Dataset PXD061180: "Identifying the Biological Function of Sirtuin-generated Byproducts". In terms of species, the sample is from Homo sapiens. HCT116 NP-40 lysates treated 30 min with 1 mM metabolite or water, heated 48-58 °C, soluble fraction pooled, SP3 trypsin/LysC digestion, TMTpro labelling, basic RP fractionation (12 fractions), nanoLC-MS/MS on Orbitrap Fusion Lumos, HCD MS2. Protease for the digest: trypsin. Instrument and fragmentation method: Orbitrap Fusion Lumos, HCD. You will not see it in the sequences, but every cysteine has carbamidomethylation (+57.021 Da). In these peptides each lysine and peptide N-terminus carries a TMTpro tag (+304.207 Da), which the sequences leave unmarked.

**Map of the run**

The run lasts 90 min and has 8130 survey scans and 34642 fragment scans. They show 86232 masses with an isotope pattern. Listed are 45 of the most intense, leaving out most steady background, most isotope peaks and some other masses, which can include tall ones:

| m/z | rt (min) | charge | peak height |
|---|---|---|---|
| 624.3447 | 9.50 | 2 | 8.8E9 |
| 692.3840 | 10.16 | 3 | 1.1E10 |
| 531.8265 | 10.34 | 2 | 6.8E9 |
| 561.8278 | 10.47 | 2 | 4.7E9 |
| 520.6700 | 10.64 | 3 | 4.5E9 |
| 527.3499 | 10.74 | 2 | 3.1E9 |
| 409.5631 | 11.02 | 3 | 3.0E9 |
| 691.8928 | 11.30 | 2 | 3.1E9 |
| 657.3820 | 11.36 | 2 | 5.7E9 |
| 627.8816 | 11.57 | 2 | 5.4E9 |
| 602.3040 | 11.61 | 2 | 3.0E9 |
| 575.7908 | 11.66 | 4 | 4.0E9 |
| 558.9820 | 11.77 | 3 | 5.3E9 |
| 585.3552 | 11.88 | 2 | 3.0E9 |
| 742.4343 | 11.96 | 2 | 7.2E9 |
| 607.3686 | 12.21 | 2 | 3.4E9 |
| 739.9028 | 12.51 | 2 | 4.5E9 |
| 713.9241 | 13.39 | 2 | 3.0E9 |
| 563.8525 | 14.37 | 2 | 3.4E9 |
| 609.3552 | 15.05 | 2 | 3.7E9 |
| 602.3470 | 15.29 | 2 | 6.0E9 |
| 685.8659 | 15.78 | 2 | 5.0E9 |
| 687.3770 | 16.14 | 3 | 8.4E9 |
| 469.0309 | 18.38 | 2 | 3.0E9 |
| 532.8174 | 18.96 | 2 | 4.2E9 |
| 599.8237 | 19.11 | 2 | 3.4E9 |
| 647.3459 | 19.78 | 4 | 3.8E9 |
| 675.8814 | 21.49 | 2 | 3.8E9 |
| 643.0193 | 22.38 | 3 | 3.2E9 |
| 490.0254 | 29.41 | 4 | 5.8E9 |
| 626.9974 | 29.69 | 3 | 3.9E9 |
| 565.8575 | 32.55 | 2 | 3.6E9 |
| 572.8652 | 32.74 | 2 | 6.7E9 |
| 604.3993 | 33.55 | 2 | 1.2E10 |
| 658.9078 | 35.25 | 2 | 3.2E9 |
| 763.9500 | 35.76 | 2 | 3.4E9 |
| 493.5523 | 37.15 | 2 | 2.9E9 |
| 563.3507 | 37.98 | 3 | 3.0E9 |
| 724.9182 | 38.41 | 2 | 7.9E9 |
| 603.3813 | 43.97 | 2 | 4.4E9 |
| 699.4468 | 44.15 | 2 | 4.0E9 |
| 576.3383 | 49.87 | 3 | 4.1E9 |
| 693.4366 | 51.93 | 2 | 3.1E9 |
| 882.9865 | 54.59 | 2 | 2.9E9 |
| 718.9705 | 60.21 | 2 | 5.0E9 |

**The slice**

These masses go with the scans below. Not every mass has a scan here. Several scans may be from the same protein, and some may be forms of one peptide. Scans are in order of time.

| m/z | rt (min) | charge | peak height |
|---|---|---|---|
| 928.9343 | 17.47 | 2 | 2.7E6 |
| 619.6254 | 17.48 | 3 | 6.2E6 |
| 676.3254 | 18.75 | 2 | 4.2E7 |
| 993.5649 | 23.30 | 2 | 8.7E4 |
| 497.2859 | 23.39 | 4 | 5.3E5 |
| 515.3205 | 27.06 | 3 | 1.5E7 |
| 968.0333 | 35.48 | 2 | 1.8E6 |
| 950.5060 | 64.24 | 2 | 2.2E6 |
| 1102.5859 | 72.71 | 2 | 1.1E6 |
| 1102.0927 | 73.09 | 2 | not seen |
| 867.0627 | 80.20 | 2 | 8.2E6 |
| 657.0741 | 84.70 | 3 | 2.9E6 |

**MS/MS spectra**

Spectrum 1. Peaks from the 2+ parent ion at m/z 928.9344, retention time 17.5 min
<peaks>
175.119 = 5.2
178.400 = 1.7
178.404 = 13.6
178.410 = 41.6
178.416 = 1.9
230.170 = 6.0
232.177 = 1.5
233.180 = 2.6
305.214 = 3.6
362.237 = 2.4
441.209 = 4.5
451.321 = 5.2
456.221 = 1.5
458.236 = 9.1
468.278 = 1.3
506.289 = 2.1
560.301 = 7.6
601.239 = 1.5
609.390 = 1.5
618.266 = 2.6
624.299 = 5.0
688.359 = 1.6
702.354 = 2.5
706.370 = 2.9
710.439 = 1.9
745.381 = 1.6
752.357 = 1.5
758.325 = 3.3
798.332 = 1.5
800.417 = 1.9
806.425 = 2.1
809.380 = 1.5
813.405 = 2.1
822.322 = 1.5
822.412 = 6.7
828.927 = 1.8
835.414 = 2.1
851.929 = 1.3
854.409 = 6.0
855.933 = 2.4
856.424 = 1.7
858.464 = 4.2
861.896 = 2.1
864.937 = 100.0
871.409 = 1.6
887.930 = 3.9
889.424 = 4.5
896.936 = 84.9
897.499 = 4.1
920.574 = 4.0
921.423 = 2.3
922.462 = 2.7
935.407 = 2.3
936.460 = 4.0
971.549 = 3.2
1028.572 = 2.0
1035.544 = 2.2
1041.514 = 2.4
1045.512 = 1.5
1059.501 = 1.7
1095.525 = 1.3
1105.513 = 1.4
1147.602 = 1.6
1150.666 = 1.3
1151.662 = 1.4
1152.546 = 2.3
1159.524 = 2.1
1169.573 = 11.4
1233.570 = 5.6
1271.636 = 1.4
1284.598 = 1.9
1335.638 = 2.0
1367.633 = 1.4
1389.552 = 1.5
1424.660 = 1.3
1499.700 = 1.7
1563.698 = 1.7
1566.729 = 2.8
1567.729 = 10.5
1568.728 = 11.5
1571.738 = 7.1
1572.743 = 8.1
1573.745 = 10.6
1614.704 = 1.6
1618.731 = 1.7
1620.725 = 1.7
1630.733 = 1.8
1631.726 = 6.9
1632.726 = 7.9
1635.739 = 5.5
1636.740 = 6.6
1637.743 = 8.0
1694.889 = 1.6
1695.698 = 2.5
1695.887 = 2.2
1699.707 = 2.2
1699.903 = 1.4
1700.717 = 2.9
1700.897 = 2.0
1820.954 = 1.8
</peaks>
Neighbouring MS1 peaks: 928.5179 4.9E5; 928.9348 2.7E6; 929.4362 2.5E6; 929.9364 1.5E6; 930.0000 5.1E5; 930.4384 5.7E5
Marked peaks: 175.119 y1+ | 458.236 y4+ | 618.266 y5+ | 822.322 y7+ | 935.407 y8+ | 1105.513 y10+ | 1233.570 y11+ | 362.237 b1+ | 624.299 b3+ | 752.357 b4+ | 809.380 b5+ | 922.462 b6+ | 1035.544 b7+ | 441.209 y4-NH3+ | 601.239 y5-NH3+ | 758.325 y7-CH4SO+ | 871.409 y8-CH4SO+ | 1041.514 y10-CH4SO+ | 1169.573 y11-CH4SO+ | 1284.598 y12-CH4SO+ | 560.301 b3-CH4SO+ | 688.359 b4-CH4SO+ | 745.381 b5-CH4SO+ | 858.464 b6-CH4SO+ | 971.549 b7-CH4SO+ | 1028.572 b8-CH4SO+ | 1335.638 b10-CH4SO+ | 896.936 precursor-CH4SO++ | 305.214 whole tag
Proposed peptide: GM(+15.99)DQGLLGM(+15.99)CPGER
Match probability: 0.90
From: Peptidyl-prolyl cis-trans isomerase FKBP10 (FKBP10, Q96AY3)

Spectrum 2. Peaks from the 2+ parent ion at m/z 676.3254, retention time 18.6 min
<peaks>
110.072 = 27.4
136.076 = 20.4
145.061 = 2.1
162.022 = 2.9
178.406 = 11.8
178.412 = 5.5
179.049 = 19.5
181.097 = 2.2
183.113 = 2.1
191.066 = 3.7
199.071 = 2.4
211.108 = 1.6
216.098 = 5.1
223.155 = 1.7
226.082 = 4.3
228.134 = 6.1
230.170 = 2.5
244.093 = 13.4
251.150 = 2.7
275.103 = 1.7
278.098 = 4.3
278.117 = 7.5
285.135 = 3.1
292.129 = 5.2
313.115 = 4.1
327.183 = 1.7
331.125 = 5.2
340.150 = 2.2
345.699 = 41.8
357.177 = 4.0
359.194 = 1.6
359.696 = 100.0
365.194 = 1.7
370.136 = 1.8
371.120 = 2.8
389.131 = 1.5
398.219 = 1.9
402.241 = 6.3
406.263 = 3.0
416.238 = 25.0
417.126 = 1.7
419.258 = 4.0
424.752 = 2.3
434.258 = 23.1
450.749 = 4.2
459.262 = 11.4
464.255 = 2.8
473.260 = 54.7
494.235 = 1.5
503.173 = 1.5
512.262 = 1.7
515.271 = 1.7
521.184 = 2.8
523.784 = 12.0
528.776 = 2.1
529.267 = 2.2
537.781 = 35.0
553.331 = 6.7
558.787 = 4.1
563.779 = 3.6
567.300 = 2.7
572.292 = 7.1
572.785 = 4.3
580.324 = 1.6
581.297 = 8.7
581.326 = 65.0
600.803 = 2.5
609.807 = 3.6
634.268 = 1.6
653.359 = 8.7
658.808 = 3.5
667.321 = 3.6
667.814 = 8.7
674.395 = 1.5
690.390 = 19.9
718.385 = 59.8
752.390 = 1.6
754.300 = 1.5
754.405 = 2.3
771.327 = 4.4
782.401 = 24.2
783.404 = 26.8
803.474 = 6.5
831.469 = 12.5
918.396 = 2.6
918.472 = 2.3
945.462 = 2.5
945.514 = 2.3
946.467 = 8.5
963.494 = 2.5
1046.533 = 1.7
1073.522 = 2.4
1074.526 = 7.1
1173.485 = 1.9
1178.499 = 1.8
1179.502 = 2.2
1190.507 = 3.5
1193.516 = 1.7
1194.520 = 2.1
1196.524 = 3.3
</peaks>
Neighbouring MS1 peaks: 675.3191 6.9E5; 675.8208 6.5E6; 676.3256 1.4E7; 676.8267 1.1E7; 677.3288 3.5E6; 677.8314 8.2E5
Marked peaks: nothing assigned
Proposed peptide: no peptide assigned

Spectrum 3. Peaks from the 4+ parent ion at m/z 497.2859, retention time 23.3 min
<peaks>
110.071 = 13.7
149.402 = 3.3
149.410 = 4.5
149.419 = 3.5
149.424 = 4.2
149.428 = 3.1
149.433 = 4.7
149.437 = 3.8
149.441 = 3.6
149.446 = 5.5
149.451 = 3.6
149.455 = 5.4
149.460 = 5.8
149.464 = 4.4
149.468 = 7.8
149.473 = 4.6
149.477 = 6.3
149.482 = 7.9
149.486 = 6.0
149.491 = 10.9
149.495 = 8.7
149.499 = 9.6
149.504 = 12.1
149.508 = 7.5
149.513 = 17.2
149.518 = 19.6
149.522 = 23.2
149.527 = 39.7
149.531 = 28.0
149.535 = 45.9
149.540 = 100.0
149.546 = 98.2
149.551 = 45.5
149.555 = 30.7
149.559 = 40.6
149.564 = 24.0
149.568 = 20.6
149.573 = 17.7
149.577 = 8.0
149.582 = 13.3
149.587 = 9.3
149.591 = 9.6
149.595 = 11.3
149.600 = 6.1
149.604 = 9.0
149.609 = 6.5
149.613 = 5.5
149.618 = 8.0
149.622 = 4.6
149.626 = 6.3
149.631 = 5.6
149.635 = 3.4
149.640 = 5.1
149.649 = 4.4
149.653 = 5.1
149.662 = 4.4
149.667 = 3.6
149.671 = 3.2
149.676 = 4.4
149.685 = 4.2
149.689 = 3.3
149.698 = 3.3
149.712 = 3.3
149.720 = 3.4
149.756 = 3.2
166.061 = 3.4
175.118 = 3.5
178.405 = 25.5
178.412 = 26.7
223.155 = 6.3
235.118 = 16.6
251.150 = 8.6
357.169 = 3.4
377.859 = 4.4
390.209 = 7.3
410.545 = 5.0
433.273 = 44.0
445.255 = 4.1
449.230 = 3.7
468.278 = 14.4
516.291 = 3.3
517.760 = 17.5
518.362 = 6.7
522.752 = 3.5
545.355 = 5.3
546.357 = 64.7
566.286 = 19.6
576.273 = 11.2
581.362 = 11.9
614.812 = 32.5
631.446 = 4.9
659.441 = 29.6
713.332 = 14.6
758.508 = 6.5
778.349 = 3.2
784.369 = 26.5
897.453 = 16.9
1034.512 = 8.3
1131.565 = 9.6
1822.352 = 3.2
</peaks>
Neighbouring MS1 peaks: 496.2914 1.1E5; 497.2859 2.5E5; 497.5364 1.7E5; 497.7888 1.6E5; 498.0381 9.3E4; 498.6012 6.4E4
Marked peaks: 175.118 y1+ | 390.209 y4+ | 576.273 y6+ | 713.332 y7+ | 357.169 y7++ | 784.369 y8+ | 897.453 y9+ | 449.230 y9++ | 1034.512 y10+ | 517.760 y10++ | 1131.565 y11+ | 566.286 y11++ | 377.859 y11+++ | 614.812 y12++ | 433.273 b1+ | 546.357 b2+ | 659.441 b3+ | 758.508 b4+ | 518.362 a2+ | 631.446 a3+ | 445.255 internal PPHL | 516.291 internal PPHLA | 110.071 immonium H
Proposed peptide: QLIVPPHLAHGESGAR
Match probability: 0.99
From: Peptidyl-prolyl cis-trans isomerase FKBP10 (FKBP10, Q96AY3)

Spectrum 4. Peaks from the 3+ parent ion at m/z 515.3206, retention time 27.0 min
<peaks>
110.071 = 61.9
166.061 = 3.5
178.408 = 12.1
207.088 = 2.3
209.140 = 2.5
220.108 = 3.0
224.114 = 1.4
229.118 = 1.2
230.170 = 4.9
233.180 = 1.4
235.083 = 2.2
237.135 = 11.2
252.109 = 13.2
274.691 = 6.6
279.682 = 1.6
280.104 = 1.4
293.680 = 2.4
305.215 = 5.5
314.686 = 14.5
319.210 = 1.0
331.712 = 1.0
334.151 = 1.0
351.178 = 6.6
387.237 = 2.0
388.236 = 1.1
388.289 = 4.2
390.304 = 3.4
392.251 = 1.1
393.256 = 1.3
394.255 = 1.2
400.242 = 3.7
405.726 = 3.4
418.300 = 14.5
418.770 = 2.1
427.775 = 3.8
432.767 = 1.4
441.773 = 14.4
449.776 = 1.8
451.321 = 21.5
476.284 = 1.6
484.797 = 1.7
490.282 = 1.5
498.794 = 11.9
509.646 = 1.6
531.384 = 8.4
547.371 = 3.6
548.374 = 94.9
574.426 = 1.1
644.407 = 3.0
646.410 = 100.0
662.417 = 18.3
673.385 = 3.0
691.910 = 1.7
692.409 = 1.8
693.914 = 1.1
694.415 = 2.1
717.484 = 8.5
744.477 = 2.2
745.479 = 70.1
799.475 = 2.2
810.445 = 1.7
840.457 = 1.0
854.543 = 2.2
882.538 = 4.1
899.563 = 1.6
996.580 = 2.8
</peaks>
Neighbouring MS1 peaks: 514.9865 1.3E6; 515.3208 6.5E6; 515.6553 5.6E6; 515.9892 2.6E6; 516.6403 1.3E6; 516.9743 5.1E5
Marked peaks: 451.321 y1+ | 548.374 y2+ | 274.691 y2++ | 662.417 y3+ | 331.712 y3++ | 799.475 y4+ | 400.242 y4++ | 449.776 y5++ | 418.300 b1+ | 531.384 b2+ | 646.410 b3+ | 745.479 b4+ | 882.538 b5+ | 441.773 b5++ | 996.580 b6+ | 498.794 b6++ | 644.407 y3-H2O+ | 432.767 b5-H2O++ | 490.282 b6-NH3++ | 390.304 a1+ | 717.484 a4+ | 854.543 a5+ | 509.646 precursor-NH3+++ | 209.140 internal VH-CO | 224.114 internal HN-CO | 229.118 internal ID | 237.135 internal VH | 252.109 internal HN | 351.178 internal VHN | 110.071 immonium H | 305.215 whole tag
Proposed peptide: LIDVHNPK
Match probability: 0.99
From: Peptidyl-prolyl cis-trans isomerase FKBP10 (FKBP10, Q96AY3)

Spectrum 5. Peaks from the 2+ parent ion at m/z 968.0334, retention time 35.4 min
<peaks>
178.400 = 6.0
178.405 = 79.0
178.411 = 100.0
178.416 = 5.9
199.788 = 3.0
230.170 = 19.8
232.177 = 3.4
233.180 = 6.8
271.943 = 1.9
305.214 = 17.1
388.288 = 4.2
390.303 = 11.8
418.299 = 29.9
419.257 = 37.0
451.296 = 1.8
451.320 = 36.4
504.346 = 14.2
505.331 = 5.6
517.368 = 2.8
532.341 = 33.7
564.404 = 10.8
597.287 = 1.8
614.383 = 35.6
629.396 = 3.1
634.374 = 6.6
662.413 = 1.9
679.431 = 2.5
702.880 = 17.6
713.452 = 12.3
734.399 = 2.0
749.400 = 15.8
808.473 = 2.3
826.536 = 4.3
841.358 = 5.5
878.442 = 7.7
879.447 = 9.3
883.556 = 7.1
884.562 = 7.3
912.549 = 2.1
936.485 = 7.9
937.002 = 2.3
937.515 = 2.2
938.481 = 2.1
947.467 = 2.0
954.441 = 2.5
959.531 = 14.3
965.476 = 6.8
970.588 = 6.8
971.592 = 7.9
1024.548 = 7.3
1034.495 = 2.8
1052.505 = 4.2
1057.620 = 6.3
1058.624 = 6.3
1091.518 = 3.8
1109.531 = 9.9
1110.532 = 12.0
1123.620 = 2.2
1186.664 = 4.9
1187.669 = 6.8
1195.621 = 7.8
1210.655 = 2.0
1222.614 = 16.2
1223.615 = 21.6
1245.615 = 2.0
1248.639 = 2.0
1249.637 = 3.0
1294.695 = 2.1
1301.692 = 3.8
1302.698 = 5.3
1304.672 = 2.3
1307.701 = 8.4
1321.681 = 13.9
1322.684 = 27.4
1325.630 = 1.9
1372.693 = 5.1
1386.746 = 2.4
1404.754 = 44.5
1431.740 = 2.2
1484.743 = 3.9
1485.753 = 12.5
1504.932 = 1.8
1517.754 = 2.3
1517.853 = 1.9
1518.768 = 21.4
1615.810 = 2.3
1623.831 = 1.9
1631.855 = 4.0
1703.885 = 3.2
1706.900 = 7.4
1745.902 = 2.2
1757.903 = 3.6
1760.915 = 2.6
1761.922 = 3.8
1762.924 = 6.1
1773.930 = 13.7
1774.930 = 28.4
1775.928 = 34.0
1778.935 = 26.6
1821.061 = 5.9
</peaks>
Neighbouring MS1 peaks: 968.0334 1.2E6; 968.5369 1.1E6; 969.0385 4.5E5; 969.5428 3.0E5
Marked peaks: 451.320 y1+ | 614.383 y2+ | 713.452 y3+ | 826.536 y4+ | 883.556 y5+ | 970.588 y6+ | 1057.620 y7+ | 1186.664 y8+ | 1301.692 y9+ | 1517.754 y11+ | 418.299 b1+ | 505.331 b2+ | 634.374 b3+ | 749.400 b4+ | 878.442 b5+ | 965.476 b6+ | 1052.505 b7+ | 1109.531 b8+ | 1222.614 b9+ | 1321.681 b10+ | 1484.743 b11+ | 947.467 b6-H2O+ | 1034.495 b7-H2O+ | 1091.518 b8-H2O+ | 390.303 a1+ | 305.214 whole tag | 884.562 y5+ M+1 | 971.592 y6+ M+1 | 1058.624 y7+ M+1 | 1110.532 b8+ M+1 | 1187.669 y8+ M+1 | 1223.615 b9+ M+1 | 1302.698 y9+ M+1
Proposed peptide: ISEDESSGLVYK
Match probability: 0.99
From: Bridge-like lipid transfer protein family member 3B (BLTP3B, A0JNW5)

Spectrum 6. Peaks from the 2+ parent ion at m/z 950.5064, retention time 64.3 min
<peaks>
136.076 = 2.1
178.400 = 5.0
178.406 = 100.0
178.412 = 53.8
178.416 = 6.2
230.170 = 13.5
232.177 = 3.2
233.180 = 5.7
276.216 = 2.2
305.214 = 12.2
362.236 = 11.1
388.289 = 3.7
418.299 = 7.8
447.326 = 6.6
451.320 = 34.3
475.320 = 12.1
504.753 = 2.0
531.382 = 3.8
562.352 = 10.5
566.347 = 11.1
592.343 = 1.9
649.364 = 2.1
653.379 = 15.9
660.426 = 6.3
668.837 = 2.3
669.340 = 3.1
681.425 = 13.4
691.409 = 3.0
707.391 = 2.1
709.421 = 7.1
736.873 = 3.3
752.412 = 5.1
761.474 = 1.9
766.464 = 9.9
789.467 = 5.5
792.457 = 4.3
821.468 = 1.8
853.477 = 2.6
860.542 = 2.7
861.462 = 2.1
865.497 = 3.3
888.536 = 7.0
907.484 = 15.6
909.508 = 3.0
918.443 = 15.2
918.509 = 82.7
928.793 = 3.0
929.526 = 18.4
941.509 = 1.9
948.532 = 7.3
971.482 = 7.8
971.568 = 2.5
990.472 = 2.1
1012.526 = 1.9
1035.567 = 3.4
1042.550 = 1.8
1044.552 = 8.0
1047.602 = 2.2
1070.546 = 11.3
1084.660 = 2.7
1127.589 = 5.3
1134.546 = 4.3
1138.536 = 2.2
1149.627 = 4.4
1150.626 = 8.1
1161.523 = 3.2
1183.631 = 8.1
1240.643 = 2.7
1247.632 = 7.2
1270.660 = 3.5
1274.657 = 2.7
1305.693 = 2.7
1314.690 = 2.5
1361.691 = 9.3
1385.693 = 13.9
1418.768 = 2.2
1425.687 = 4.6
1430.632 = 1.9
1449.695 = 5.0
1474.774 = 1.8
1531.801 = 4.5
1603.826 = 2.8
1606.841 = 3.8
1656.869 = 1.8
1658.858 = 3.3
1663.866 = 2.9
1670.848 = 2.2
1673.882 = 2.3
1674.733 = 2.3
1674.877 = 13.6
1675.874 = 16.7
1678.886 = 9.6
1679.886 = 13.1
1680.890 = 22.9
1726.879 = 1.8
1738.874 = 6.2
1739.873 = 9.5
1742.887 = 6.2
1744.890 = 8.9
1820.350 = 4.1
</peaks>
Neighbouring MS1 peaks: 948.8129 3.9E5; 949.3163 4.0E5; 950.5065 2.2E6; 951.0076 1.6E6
Marked peaks: 451.320 y1+ | 566.347 y2+ | 653.379 y3+ | 766.464 y4+ | 929.526 y5+ | 1044.552 y6+ | 1425.687 y9+ | 362.236 b1+ | 475.320 b2+ | 562.352 b3+ | 709.421 b4+ | 971.482 b6+ | 1134.546 b7+ | 1247.632 b8+ | 1449.695 b10+ | 1127.589 y7-CH4SO+ | 1274.657 y8-CH4SO+ | 1361.691 y9-CH4SO+ | 1474.774 y10-CH4SO+ | 691.409 b4-H2O+ | 792.457 b5-CH4SO+ | 907.484 b6-CH4SO+ | 1070.546 b7-CH4SO+ | 1183.631 b8-CH4SO+ | 1270.660 b9-CH4SO+ | 1385.693 b10-CH4SO+ | 447.326 a2+ | 681.425 a4+ | 918.509 precursor-CH4SO++ | 136.076 immonium Y | 305.214 whole tag
Proposed peptide: GISFM(+15.99)DYLSDK
Match probability: 0.99
From: Bridge-like lipid transfer protein family member 3B (BLTP3B, A0JNW5)
Probable second peptide in the scan: LIEEVM(+15.99)IGEDK, 2+, precursor 950.53. Ions: 531.382 b2+ | 660.426 b3+ | 752.412 y4+ | 789.467 b4+ | 865.497 y5+ | 888.536 b5+ | 1012.526 y6+ | 1035.567 b6+ | 1240.643 y8+

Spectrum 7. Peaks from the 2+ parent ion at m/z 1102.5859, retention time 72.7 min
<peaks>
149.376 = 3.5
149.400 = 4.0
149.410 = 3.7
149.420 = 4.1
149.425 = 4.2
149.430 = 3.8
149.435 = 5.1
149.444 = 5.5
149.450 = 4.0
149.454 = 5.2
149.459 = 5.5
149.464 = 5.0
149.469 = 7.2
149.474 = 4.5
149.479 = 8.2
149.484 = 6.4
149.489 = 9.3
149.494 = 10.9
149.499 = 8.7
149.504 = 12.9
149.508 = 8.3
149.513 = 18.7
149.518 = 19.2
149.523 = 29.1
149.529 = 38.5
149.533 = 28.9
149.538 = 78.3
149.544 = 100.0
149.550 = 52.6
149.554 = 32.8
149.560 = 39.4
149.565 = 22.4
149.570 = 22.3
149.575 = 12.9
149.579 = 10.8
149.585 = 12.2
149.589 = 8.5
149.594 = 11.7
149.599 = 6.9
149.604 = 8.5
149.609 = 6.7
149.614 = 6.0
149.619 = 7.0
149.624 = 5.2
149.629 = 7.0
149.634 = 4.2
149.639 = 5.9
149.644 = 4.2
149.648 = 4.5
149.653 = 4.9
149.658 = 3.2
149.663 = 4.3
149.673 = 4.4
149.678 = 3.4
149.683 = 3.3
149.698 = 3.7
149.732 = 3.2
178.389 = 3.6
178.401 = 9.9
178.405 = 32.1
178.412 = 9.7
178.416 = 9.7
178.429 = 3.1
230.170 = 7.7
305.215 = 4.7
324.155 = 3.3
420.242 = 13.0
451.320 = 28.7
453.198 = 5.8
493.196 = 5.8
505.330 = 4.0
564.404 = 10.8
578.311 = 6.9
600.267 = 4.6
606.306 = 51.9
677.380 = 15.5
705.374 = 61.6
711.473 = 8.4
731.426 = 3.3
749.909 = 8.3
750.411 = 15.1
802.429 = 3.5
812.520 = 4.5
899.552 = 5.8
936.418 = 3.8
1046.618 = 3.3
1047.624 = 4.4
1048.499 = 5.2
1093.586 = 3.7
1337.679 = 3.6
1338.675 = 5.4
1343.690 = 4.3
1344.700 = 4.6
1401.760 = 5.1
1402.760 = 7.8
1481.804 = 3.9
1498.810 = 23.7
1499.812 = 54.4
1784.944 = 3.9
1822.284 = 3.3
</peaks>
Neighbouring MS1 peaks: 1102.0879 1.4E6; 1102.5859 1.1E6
Marked peaks: 451.320 y1+ | 564.404 y2+ | 711.473 y3+ | 812.520 y4+ | 899.552 y5+ | 1046.618 y6+ | 1401.760 y9+ | 1498.810 y10+ | 749.909 y10++ | 420.242 b1+ | 606.306 b3+ | 705.374 b4+ | 802.429 b5+ | 578.311 a3+ | 677.380 a4+ | 1093.586 precursor-NH3++ | 305.215 whole tag | 750.411 y10++ M+1 | 1047.624 y6+ M+1 | 1402.760 y9+ M+1 | 1499.812 y10+ M+1
Proposed peptide: DGEVPPEEFSTFIK with an M+1 precursor
Match probability: 0.90
From: Peptidyl-prolyl cis-trans isomerase FKBP10 (FKBP10, Q96AY3)

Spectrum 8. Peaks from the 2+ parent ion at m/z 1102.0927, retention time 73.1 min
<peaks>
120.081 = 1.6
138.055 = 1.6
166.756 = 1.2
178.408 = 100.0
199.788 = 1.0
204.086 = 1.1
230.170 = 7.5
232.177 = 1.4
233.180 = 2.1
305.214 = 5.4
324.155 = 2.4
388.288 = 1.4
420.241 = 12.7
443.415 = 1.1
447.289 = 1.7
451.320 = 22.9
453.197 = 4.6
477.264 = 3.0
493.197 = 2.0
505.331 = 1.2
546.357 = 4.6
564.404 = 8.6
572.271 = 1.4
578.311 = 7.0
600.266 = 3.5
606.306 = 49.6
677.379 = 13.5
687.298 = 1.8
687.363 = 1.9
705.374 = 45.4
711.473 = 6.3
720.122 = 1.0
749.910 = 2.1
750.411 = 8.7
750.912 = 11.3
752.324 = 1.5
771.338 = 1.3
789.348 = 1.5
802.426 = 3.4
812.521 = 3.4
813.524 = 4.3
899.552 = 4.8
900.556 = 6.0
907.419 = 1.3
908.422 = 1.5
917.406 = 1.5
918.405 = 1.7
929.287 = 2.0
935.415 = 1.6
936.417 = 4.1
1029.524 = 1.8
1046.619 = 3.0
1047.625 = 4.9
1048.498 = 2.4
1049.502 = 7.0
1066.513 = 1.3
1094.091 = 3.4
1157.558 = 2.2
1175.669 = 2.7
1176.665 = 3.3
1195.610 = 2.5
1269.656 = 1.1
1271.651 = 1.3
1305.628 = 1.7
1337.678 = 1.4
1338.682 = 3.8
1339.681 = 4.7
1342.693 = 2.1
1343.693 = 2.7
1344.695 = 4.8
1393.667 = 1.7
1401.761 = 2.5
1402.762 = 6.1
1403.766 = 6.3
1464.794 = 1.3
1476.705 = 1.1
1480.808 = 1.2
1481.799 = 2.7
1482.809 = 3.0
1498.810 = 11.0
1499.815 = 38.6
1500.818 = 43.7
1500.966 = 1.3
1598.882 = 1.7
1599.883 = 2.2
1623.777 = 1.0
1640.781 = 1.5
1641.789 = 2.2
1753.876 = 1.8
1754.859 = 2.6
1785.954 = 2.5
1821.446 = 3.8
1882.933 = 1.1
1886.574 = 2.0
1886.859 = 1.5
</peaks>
Marked peaks: 451.320 y1+ | 564.404 y2+ | 711.473 y3+ | 812.521 y4+ | 899.552 y5+ | 1046.619 y6+ | 1175.669 y7+ | 1401.761 y9+ | 1498.810 y10+ | 749.910 y10++ | 420.241 b1+ | 477.264 b2+ | 606.306 b3+ | 705.374 b4+ | 802.426 b5+ | 1157.558 b8+ | 1480.808 y10-H2O+ | 687.363 b4-H2O+ | 578.311 a3+ | 677.379 a4+ | 324.155 internal PPE | 453.197 internal PPEE | 493.197 internal EEFS | 600.266 internal PPEEF | 687.298 internal PPEEFS | 120.081 immonium F | 305.214 whole tag | 1176.665 y7+ M+1
Proposed peptide: DGEVPPEEFSTFIK
Match probability: 0.99
From: Peptidyl-prolyl cis-trans isomerase FKBP10 (FKBP10, Q96AY3)

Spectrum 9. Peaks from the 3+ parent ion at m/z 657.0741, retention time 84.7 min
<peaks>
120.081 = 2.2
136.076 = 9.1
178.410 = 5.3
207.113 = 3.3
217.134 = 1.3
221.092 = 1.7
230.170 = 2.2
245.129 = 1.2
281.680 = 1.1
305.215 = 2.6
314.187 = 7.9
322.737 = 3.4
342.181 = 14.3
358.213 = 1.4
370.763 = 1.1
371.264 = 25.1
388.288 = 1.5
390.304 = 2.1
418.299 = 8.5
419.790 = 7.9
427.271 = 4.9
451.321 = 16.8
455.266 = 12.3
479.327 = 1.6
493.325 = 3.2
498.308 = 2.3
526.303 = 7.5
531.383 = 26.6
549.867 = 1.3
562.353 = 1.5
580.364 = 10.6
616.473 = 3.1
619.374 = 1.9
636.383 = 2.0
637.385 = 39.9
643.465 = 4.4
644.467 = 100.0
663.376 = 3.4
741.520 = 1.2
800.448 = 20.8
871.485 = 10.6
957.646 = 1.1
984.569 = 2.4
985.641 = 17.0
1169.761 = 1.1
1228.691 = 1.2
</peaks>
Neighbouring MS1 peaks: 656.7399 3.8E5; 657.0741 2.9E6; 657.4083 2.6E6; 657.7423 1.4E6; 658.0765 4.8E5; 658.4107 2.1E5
Marked peaks: 451.321 y1+ | 580.364 y2+ | 637.385 y3+ | 800.448 y4+ | 871.485 y5+ | 984.569 y6+ | 1228.691 y8+ | 663.376 y9++ | 418.299 b1+ | 531.383 b2+ | 644.467 b3+ | 741.520 b4+ | 985.641 b6+ | 1169.761 b8+ | 562.353 y2-H2O+ | 281.680 y2-H2O++ | 619.374 y3-H2O+ | 390.304 a1+ | 616.473 a3+ | 957.646 a6+ | 217.134 internal PF-CO | 221.092 internal YG | 245.129 internal PF | 342.181 internal PPF | 358.213 internal PFL | 455.266 internal IPPF | 526.303 internal PPFLA | 120.081 immonium F | 136.076 immonium Y | 305.215 whole tag
Proposed peptide: IIIPPFLAYGEK
Match probability: 0.99
From: Peptidyl-prolyl cis-trans isomerase FKBP10 (FKBP10, Q96AY3)

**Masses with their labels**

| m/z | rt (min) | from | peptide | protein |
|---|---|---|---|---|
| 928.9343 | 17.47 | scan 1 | GM(+15.99)DQGLLGM(+15.99)CPGER | FKBP10 |
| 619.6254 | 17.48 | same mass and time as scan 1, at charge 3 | GM(+15.99)DQGLLGM(+15.99)CPGER | FKBP10 |
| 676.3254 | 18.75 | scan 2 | unlabelled | - |
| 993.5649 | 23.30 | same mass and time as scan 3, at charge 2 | QLIVPPHLAHGESGAR | FKBP10 |
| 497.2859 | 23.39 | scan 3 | QLIVPPHLAHGESGAR | FKBP10 |
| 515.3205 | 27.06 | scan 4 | LIDVHNPK | FKBP10 |
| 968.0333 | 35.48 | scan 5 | ISEDESSGLVYK | BLTP3B |
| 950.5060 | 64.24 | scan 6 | GISFM(+15.99)DYLSDK | BLTP3B |
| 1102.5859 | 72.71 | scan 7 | DGEVPPEEFSTFIK with an M+1 precursor | FKBP10 |
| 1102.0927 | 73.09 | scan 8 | DGEVPPEEFSTFIK | FKBP10 |
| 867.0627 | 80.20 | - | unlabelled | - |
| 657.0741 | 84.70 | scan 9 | IIIPPFLAYGEK | FKBP10 |

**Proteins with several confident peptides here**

- Scans 1, 3, 4, 7, 8 and 9: 5 peptides of Peptidyl-prolyl cis-trans isomerase FKBP10 (FKBP10, Q96AY3). These scans cover residues 213-226, 229-240, 258-265, 453-468 and 514-527 of its 582 residues.
- Scans 5 and 6: 2 peptides of Bridge-like lipid transfer protein family member 3B (BLTP3B, A0JNW5). These scans cover residues 960-970 and 975-986 of its 1464 residues.